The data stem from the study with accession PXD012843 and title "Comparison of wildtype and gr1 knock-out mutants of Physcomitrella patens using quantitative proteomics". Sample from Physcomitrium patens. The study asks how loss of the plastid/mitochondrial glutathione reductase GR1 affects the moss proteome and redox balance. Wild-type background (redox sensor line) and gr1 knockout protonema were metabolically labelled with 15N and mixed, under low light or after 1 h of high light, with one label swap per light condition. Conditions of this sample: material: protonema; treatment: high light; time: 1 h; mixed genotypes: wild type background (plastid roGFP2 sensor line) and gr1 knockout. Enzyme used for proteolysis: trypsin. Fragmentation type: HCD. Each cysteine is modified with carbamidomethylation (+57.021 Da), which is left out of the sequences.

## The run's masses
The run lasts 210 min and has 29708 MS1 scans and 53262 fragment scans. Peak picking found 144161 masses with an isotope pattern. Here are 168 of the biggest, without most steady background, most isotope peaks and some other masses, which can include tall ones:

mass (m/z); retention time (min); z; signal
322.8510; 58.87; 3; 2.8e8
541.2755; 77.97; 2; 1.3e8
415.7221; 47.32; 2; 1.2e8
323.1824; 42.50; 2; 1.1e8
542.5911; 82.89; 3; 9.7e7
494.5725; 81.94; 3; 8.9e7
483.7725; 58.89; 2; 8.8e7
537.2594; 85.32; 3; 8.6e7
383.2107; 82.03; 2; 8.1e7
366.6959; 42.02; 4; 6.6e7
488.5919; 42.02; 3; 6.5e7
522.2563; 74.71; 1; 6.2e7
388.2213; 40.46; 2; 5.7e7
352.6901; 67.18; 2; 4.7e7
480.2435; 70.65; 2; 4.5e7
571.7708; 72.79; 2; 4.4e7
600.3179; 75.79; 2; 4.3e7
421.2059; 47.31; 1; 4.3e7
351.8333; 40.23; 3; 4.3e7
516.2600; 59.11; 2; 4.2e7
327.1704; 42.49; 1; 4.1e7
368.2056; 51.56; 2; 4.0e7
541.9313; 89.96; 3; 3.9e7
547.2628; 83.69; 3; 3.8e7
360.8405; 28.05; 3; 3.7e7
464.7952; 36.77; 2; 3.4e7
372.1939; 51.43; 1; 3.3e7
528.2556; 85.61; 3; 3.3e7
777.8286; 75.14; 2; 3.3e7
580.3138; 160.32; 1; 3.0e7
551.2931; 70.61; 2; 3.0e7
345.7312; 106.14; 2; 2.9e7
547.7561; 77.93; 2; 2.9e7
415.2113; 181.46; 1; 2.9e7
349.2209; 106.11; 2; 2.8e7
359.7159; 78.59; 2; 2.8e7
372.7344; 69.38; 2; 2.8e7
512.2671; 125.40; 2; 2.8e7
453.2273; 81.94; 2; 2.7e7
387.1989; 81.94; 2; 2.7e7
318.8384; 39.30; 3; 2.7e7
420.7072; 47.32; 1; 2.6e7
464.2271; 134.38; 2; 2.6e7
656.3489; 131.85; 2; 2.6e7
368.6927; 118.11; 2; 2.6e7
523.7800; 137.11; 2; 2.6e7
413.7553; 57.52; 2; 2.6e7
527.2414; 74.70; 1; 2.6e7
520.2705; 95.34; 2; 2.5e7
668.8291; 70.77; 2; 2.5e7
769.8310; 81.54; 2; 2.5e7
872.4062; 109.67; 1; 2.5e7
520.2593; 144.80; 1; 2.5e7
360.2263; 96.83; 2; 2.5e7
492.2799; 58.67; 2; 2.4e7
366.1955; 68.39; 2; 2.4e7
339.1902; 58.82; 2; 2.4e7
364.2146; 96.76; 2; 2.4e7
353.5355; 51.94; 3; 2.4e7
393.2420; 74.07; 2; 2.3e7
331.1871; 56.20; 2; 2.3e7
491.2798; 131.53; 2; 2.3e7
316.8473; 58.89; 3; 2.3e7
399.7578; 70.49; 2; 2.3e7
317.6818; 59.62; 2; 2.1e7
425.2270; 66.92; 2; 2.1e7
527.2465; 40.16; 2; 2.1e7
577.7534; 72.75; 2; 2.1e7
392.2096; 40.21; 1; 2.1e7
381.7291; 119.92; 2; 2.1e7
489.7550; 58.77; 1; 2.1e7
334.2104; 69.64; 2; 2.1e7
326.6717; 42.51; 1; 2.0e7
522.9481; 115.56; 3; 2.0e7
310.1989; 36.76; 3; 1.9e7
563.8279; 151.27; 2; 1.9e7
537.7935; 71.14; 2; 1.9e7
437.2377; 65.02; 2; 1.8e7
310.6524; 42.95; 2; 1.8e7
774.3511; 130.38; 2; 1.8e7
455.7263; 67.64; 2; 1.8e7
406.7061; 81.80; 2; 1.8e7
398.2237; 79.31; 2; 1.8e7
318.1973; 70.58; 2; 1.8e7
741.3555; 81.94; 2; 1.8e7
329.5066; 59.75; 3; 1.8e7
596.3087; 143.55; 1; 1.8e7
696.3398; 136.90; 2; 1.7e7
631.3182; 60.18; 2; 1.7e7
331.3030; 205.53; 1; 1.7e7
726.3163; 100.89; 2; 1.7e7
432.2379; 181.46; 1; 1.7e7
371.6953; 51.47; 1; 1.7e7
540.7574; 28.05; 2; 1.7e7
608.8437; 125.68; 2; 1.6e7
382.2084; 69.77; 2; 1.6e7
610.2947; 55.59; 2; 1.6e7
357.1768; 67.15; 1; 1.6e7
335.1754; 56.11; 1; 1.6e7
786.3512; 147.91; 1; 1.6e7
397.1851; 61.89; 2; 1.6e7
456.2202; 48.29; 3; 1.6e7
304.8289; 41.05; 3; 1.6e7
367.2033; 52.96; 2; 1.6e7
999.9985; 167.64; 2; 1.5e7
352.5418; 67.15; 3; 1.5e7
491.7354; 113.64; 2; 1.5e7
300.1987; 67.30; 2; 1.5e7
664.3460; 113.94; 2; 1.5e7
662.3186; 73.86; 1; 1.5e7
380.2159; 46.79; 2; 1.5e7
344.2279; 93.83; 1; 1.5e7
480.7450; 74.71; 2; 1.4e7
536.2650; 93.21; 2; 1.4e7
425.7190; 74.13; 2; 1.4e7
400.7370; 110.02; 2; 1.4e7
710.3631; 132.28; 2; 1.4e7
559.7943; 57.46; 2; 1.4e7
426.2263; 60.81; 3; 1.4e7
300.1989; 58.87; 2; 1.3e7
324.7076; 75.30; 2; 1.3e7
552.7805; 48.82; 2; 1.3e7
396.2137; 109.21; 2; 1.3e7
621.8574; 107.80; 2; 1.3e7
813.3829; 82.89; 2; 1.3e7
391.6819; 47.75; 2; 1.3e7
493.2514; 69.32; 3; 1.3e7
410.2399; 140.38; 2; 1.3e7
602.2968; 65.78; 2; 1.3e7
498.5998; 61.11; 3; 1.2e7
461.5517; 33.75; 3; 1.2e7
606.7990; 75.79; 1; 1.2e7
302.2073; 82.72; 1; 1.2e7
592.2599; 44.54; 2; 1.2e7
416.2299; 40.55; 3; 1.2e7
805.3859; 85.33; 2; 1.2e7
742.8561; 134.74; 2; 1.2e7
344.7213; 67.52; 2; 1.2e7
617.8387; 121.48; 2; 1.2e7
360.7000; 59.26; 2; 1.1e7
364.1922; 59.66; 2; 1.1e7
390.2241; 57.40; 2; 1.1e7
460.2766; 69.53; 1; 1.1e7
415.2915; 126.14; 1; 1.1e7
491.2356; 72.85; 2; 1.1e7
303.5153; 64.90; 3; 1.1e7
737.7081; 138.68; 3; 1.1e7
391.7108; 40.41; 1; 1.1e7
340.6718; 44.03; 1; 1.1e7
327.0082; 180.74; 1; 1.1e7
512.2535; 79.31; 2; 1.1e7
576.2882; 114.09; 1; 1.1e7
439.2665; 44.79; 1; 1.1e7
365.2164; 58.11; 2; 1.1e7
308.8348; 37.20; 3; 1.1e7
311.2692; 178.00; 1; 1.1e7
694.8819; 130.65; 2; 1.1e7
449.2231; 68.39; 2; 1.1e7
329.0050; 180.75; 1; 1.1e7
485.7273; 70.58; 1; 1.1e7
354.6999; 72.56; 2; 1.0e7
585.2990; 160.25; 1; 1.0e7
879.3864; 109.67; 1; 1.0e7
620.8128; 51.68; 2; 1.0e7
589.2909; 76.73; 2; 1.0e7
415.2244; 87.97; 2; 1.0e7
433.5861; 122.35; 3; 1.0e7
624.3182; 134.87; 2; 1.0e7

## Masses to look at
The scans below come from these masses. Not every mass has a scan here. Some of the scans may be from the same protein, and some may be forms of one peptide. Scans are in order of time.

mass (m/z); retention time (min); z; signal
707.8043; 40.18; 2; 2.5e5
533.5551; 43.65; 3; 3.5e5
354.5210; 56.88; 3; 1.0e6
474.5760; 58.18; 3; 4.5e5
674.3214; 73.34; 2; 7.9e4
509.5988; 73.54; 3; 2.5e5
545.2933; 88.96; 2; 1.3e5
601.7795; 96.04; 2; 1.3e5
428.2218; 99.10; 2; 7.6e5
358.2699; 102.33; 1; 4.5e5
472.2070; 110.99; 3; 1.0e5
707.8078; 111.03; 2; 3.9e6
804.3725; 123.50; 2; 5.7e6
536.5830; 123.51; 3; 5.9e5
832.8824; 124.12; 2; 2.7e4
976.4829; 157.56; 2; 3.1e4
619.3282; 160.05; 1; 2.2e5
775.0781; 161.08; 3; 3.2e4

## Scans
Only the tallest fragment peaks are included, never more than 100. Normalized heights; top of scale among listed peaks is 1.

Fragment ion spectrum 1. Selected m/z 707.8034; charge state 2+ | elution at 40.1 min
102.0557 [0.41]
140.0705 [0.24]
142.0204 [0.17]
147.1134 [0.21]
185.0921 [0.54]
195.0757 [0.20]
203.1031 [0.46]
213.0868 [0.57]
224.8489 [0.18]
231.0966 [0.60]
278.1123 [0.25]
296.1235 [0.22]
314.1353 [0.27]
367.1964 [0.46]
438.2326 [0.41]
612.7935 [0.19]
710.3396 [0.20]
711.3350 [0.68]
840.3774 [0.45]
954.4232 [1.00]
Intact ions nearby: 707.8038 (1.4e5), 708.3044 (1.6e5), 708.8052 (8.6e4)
Matched peaks: y1 +K (147.1134); y3 +GY (367.1964); y4 +A (438.2326); y7 +SAN(deam) (711.3350); y8 +E (840.3774); y9 +N (954.4232); b2 +ET (231.0966); b2-H2O (213.0868); b3-H2O (314.1353); a1 (102.0557); a2 (203.1031)
Suggested sequence: ETTENESAN(deam)AGYK 0.95
Source protein: Photosystem II protein D1 (psbA, Q6YXN7)

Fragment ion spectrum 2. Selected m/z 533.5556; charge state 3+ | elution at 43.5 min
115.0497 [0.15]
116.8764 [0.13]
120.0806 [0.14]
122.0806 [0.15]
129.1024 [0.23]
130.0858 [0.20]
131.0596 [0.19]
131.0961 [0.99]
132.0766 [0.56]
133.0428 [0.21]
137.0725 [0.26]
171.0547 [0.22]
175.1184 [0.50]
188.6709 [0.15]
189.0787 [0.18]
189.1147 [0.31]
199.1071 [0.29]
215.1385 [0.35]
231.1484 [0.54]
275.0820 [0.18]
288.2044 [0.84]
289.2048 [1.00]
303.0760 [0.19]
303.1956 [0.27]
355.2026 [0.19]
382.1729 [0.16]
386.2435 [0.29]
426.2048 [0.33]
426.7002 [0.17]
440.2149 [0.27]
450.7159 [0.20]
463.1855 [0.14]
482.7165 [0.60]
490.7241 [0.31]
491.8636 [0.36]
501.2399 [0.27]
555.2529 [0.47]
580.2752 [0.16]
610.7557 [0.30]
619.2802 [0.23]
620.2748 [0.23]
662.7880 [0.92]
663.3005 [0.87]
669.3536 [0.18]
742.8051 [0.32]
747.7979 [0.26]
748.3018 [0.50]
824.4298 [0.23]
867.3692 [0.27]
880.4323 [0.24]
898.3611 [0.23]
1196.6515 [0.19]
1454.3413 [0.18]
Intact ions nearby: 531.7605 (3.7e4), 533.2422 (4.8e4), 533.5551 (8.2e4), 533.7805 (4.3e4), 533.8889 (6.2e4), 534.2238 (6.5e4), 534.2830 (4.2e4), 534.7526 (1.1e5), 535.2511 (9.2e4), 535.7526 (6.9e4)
Matched peaks: y1 +R (175.1184); y4 +EFE (580.2752); y6^2 +RD (426.2048); y7^2 +E (490.7241); y8^2 +E (555.2529); y9^2 +Q (619.2802); y10^2 +S (662.7880); y11^2 +C (742.8051); b2 +NC (275.0820); y9-NH3^2 (610.7557); imm F (120.0806); imm C(cam) (133.0428)
Suggested sequence: NCSQEERDEFER 0.99
Source protein: Phosphomannomutase (LOC112275885, A9SYE1)

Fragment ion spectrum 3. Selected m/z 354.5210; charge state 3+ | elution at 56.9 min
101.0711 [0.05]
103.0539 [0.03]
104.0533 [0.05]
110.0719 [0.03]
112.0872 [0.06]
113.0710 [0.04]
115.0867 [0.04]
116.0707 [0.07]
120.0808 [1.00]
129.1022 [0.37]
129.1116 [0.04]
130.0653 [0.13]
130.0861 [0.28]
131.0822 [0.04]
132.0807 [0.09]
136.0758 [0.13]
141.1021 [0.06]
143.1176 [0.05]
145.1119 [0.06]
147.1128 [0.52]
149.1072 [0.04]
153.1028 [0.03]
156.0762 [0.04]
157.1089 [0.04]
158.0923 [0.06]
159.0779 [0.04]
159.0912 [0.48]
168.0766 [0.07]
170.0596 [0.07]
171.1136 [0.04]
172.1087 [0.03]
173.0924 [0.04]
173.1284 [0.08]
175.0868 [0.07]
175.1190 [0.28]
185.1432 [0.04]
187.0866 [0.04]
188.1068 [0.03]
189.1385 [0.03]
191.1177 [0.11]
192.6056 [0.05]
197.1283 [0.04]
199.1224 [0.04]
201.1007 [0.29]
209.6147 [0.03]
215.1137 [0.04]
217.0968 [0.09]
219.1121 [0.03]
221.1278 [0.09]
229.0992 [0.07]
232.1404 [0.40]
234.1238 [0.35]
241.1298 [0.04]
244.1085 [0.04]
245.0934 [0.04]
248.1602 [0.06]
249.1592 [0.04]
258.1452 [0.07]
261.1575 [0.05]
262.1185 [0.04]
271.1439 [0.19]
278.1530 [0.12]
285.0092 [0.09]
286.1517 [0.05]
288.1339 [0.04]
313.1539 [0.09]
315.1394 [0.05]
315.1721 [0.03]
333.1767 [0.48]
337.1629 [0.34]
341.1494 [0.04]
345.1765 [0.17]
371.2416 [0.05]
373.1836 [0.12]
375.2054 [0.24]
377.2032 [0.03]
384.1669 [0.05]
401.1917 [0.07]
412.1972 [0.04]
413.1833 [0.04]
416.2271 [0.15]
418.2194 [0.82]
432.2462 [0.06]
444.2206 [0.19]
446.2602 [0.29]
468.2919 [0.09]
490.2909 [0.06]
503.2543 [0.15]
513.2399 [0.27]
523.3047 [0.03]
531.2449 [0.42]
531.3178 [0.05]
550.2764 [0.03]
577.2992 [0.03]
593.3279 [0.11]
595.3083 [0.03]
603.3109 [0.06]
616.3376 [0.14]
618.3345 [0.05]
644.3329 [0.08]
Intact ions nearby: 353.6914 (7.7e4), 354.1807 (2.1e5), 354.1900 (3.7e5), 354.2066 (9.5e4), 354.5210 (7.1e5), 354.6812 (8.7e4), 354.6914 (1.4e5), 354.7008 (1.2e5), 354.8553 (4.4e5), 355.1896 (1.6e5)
Matched peaks: y1 +R (175.1190); y2 +G (232.1404); y3 +W (418.2194); y3^2 (209.6147); y5 +SL (618.3345); b2 +RE (286.1517); b3 +S (373.1836); b4 +A (444.2206); b6 +SL (644.3329); y1-H2O (157.1089); y1-NH3 (158.0923); y2-NH3 (215.1137); y3-NH3 (401.1917); y3-NH3^2 (201.1007); b5-H2O (513.2399); a1 (129.1116); a4 (416.2271); a6 (616.3376); imm R-NH3 (112.0872); imm W (159.0912)
Suggested sequence: RESASLWGR 0.99
Source protein: Photosystem II protein D1 (psbA, Q6YXN7)

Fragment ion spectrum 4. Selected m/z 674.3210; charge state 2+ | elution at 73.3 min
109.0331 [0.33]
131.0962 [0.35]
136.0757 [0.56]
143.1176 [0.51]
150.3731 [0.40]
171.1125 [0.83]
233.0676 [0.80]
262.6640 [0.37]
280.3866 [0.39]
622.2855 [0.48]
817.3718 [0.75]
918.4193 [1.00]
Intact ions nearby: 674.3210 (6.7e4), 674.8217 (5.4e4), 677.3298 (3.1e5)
Matched peaks: y8 (817.3718); y9 +T (918.4193); b2 +VA (171.1125); a2 (143.1176)
Suggested sequence: VAAGMTGEDIGGNR 0.60
Source protein: phospholipid:diacylglycerol acyltransferase (LOC112275614, A0A2K1L2C7), if the peptide is right

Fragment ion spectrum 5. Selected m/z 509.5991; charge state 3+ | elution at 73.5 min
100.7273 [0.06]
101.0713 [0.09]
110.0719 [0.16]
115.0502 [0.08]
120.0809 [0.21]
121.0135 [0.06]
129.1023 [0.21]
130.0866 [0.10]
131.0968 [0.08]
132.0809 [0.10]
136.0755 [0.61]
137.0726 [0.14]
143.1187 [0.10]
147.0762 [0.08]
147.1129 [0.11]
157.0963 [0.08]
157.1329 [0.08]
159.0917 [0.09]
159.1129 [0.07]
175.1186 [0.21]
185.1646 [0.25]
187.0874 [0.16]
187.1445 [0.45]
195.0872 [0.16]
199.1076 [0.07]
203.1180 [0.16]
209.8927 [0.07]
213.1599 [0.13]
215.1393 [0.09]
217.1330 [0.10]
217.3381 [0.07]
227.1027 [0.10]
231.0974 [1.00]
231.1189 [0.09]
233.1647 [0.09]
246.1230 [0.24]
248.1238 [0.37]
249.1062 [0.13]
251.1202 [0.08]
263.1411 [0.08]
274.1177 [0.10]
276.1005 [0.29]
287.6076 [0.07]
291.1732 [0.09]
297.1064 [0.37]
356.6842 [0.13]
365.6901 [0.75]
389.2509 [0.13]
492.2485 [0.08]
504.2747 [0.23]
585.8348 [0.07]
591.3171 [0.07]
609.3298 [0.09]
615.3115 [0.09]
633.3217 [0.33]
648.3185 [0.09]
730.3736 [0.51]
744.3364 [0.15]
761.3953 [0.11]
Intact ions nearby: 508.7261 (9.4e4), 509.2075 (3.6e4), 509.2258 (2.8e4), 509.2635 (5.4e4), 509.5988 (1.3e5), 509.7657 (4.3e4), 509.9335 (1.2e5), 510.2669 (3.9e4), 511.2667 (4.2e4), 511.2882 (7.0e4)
Matched peaks: y1 +R (175.1186); y3 +TI (389.2509); y4 +D (504.2747); y5 +E (633.3217); y6 +P (730.3736); y6^2 (365.6901); b2 +TI (215.1393); b6 (609.3298); y5-H2O (615.3115); y6-H2O^2 (356.6842); y12-NH3^2 (648.3185); a2 (187.1445); imm H (110.0719)
Suggested sequence: TIGHTVTSPEDTIR 0.99
Source protein: Phosphomannomutase (LOC112275885, A9SYE1)

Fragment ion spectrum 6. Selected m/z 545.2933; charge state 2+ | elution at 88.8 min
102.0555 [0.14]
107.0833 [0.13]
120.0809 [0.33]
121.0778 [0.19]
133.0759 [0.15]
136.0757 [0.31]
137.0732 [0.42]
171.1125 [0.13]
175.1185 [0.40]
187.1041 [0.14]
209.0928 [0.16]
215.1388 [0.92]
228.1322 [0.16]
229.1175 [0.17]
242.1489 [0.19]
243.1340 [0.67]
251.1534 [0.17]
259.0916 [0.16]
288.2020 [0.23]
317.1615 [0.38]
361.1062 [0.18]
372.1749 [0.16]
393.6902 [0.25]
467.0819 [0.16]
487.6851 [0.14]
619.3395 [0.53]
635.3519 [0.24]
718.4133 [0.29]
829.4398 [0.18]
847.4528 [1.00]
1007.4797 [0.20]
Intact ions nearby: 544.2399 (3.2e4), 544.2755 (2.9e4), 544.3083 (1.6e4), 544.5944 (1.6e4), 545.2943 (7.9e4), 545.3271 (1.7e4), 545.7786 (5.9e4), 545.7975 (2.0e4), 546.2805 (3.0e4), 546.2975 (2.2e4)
Matched peaks: y1 +R (175.1185); y2 +L (288.2020); y5 +TTE (619.3395); y6 +V (718.4133); y7 +E (847.4528); b2 +LE (243.1340); b3 +E (372.1749); y7-H2O (829.4398); a2 (215.1388); internal EV (229.1175); internal EE (259.0916); imm E (102.0555)
Suggested sequence: LEEVTTELR 0.99
Source protein: Phosphoribosyl-AMP cyclohydrolase domain-containing protein (LOC112296097, A0A2K1IY57)

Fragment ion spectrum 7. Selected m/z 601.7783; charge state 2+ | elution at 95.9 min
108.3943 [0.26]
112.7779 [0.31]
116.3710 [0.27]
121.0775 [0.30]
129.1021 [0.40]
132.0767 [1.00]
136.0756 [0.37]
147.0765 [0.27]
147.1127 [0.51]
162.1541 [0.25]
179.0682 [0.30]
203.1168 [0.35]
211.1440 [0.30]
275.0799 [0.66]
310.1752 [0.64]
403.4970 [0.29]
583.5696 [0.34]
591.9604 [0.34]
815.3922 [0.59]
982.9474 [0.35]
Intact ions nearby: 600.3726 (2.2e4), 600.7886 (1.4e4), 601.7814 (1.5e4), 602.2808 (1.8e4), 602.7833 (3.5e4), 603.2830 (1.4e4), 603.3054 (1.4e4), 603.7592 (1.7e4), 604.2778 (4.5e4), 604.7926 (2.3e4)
Matched peaks: y1 +K (147.1127); y2 +Y (310.1752); y6 (815.3922); b2 +NC (275.0799); y1-H2O (129.1021); imm Y (136.0756)
Suggested sequence: NCIENYVYK 0.99
Source protein: Small ribosomal subunit protein uS3c (rps3, Q6YXK8)

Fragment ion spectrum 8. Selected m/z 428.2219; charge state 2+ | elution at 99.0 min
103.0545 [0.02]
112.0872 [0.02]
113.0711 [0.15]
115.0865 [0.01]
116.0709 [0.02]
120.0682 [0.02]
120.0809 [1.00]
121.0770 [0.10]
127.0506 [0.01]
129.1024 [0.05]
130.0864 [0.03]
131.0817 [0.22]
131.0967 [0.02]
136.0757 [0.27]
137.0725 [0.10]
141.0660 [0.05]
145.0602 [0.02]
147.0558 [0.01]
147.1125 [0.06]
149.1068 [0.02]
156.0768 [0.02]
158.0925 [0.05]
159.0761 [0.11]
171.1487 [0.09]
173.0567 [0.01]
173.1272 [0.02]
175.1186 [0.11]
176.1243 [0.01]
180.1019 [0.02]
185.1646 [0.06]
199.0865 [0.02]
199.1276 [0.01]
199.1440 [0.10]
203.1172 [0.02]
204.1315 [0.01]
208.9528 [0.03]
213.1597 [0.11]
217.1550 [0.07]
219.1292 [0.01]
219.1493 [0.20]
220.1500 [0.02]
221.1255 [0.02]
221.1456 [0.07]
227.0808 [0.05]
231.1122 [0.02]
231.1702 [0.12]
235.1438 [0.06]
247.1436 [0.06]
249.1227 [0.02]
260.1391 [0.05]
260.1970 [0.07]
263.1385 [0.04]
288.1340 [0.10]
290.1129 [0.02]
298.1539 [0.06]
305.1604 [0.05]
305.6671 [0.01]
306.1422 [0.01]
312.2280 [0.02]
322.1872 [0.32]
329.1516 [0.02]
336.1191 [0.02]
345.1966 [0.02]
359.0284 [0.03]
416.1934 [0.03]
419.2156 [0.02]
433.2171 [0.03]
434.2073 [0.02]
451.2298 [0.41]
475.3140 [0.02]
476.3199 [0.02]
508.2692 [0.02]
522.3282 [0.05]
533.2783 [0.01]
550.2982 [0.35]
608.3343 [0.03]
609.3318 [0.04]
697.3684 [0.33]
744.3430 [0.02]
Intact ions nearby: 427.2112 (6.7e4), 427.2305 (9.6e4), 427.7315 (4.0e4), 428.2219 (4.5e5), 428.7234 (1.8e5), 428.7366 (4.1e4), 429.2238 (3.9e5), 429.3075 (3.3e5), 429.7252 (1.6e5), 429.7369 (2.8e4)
Matched peaks: y1 +R (175.1186); y2 +F (322.1872); y3 +E (451.2298); y4 +V (550.2982); y5 +F (697.3684); b2 +GT (159.0761); b3 +F (306.1422); y1-NH3 (158.0925); y2-NH3 (305.1604); y3-H2O (433.2171); y3-NH3 (434.2073); b2-H2O (141.0660); b3-H2O (288.1340); a2 (131.0817); parent-H2O^2 (419.2156); internal FV-CO (219.1493); internal TF-H2O (231.1122); internal FV (247.1436); internal TF (249.1227); imm R-NH3 (112.0872); imm F (120.0809); y1 M+1 (176.1243); internal FV-CO M+1 (220.1500)
Suggested sequence: GTFVEFR 0.99
Source protein: Phosphomannomutase (LOC112275885, A9SYE1)

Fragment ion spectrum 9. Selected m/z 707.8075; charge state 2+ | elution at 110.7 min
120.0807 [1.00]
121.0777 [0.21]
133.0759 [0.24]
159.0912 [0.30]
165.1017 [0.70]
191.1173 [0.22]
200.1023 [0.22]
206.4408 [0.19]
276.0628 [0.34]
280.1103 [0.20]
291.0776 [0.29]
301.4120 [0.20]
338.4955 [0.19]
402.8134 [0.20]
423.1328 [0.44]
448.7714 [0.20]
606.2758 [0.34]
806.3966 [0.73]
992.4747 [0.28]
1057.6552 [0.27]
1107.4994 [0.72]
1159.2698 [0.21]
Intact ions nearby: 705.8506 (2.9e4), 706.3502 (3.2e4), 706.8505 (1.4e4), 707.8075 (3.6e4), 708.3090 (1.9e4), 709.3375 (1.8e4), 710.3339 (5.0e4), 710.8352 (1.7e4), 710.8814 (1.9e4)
Matched peaks: y5 (606.2758); y7 +VT (806.3966); y8 +W (992.4747); y9 +D (1107.4994); b3 +FCD (423.1328); a2 (280.1103); internal CD (276.0628); imm F (120.0807); imm W (159.0912)
Suggested sequence: FCDWVTSTENR 0.90
Source protein: Photosystem II protein D1 (psbA, Q6YXN7)

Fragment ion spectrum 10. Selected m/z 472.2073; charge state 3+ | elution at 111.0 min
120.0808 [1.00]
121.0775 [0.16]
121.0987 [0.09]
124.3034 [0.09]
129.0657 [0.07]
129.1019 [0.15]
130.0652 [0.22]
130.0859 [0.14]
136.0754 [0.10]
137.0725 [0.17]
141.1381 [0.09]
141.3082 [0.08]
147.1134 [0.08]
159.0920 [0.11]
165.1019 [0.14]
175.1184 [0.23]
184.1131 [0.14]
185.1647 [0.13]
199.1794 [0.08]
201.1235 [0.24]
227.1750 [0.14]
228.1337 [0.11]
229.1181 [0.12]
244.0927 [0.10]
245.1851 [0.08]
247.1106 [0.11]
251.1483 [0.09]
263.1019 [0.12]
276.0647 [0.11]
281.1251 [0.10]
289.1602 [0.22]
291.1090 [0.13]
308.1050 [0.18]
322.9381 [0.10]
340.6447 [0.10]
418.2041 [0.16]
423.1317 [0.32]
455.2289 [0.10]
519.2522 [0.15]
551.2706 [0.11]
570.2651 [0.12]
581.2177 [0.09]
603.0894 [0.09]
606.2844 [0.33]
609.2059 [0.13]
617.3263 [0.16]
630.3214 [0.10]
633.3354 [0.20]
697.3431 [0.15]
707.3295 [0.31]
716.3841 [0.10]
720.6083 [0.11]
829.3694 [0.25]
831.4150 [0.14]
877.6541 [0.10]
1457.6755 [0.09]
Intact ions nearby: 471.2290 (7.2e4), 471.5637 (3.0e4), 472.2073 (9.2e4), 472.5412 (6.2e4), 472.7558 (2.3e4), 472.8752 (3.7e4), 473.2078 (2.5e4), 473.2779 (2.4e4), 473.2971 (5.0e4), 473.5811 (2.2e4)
Matched peaks: y1 +R (175.1184); y2 +N (289.1602); y3 +E (418.2041); y4 +T (519.2522); y5 +S (606.2844); y6 +T (707.3295); b2 +FC (308.1050); b3 +D (423.1317); b4 +W (609.2059); a4 (581.2177); imm F (120.0808); imm W (159.0920)
Suggested sequence: FCDWVTSTENR 0.99
Source protein: Photosystem II protein D1 (psbA, Q6YXN7)

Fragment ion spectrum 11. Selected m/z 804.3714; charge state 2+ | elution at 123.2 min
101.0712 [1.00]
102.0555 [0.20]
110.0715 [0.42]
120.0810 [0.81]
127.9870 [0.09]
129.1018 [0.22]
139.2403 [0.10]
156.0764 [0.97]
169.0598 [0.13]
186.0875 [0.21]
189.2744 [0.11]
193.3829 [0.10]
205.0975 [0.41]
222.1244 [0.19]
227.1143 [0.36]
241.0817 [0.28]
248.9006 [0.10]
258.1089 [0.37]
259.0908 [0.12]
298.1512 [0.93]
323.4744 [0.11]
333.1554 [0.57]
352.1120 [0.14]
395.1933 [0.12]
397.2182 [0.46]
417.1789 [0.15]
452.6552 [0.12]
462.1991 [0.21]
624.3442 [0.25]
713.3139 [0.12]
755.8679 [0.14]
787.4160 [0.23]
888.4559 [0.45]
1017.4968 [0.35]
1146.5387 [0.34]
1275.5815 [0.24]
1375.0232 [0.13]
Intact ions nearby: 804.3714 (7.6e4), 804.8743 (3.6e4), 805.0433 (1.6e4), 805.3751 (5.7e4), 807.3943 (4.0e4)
Matched peaks: y1 +H (156.0764); y2 +A (227.1143); y3 +A (298.1512); y4 +V (397.2182); y6 +NI (624.3442); y7 +Y (787.4160); y8 +T (888.4559); y9 +E (1017.4968); y10 +E (1146.5387); y11 +E (1275.5815); b2 +FG (205.0975); b3 +Q (333.1554); b4 +E (462.1991); internal GQ (186.0875); internal EE-H2O (241.0817); internal QE (258.1089); internal EE (259.0908); imm Q (101.0712); imm E (102.0555); imm H (110.0715); imm F (120.0810)
Suggested sequence: FGQEEETYNIVAAH 0.99
Source protein: Photosystem II protein D1 (psbA, Q6YXN7)

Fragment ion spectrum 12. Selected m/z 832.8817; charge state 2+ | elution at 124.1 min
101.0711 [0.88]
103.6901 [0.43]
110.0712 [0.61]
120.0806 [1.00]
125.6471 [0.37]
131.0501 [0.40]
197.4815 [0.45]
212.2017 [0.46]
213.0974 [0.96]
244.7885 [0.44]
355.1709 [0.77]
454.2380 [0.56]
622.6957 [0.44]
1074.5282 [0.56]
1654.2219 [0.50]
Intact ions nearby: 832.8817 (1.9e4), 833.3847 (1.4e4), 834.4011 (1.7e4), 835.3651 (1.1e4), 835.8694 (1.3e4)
Relative to scan 11, this peptide measures about 57.02 Da heavier. Moved by the same mass: that scan's y1 to 213.0974 (y2 here), y3 to 355.1709 (y4 here), y4 to 454.2380 (y5 here), y9 to 1074.5282 (y10 here).
Matched peaks: y2 +HG (213.0974); y4 +AA (355.1709); y5 +V (454.2380); y10 (1074.5282); imm Q (101.0711); imm H (110.0712); imm F (120.0806)
Suggested sequence: FGQEEETYNIVAAHG 0.90
Source protein: Photosystem II protein D1 (psbA, Q6YXN7)

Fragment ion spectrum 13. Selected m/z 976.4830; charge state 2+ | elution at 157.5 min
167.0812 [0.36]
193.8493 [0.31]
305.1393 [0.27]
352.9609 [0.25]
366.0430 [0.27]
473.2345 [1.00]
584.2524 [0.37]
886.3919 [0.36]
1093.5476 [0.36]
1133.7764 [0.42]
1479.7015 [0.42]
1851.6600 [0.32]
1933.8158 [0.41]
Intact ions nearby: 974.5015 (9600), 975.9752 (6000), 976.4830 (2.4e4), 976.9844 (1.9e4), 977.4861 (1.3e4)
Matched peaks: y5 (473.2345); b5 (584.2524); b10 (1093.5476); b14 (1479.7015); b3-H2O (305.1393)
Suggested sequence: NAHNFPLDLASVEAPSVNG 0.60
Source protein: Photosystem II protein D1 (psbA, Q6YXN7), if the peptide is right

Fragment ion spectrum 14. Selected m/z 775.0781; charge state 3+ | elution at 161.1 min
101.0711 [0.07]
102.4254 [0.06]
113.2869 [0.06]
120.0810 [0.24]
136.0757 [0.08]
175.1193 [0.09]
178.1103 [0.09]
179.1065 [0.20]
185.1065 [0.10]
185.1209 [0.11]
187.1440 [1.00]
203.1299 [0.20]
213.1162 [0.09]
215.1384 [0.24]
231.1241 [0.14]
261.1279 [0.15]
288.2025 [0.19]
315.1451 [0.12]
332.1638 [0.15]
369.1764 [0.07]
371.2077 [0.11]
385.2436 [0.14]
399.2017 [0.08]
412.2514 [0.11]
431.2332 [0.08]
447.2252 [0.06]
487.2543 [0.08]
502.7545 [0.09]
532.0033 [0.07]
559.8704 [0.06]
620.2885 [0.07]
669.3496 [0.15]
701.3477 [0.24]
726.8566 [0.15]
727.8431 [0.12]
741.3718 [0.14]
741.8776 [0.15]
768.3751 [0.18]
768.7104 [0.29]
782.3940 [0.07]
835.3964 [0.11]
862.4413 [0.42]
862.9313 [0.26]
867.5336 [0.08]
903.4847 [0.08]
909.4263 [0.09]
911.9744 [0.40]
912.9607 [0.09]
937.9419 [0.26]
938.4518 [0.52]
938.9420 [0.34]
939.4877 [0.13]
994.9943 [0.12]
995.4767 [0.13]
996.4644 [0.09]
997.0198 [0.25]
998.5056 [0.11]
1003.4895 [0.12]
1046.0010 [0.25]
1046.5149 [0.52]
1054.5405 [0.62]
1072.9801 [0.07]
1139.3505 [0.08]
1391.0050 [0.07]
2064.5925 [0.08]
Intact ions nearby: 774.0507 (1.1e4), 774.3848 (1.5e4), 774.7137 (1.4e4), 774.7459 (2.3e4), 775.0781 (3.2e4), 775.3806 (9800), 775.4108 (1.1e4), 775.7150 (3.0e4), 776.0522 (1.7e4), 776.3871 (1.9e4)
Matched peaks: y1 +R (175.1193); y2 +I (288.2025); y11^2 (741.3718); y13^2 +LE (862.4413); y14^2 +V (911.9744); y16^2 +GL (997.0198); y17^2 +D (1054.5405); b2 +TL (215.1384); b4-H2O (369.1764); b15-H2O^2 (862.9313); a2 (187.1440); imm Y (136.0757); y11^2 M+1 (741.8776)
Suggested sequence: TLDGLVLEPLREENYYEIR via the M+1 peak 0.90
Source protein: ER membrane protein complex subunit 7 beta-sandwich domain-containing protein (LOC112277243, A9T5F3)

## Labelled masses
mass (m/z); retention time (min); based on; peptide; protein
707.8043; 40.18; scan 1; ETTENESAN(deam)AGYK; psbA
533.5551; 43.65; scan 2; NCSQEERDEFER; Phosphomannomutase (A9SYE1)
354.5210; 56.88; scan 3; RESASLWGR; psbA
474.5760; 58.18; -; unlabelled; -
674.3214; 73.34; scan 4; VAAGMTGEDIGGNR (uncertain); phospholipid:diacylglycerol acyltransferase (A0A2K1L2C7), if the peptide is right
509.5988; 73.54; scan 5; TIGHTVTSPEDTIR; Phosphomannomutase (A9SYE1)
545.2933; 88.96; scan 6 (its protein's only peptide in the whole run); LEEVTTELR; Phosphoribosyl-AMP cyclohydrolase domain-containing protein (A0A2K1IY57) (rests on one peptide)
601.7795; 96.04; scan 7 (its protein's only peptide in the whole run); NCIENYVYK; rps3 (rests on one peptide)
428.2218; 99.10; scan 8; GTFVEFR; Phosphomannomutase (A9SYE1)
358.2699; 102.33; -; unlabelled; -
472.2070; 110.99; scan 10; FCDWVTSTENR; psbA
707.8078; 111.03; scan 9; FCDWVTSTENR; psbA
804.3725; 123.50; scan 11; FGQEEETYNIVAAH; psbA
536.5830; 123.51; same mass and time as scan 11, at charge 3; FGQEEETYNIVAAH; psbA
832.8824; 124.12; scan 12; FGQEEETYNIVAAHG; psbA
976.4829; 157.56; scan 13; NAHNFPLDLASVEAPSVNG (uncertain); psbA, if the peptide is right
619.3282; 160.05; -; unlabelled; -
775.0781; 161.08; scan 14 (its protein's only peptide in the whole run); TLDGLVLEPLREENYYEIR via the M+1 peak; ER membrane protein complex subunit 7 beta-sandwich domain-containing protein (A9T5F3) (rests on one peptide)

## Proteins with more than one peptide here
- Scans 1, 3, 9, 10, 11 and 12: 5 peptides of Photosystem II protein D1 (psbA, Q6YXN7). These scans cover residues 8-27 and 226-253 of its 353 residues. Scan 13 may belong here too.
- Scans 2, 5 and 8: 3 peptides of Phosphomannomutase (LOC112275885, A9SYE1). These scans cover residues 117-123, 135-146 and 225-238 of its 251 residues.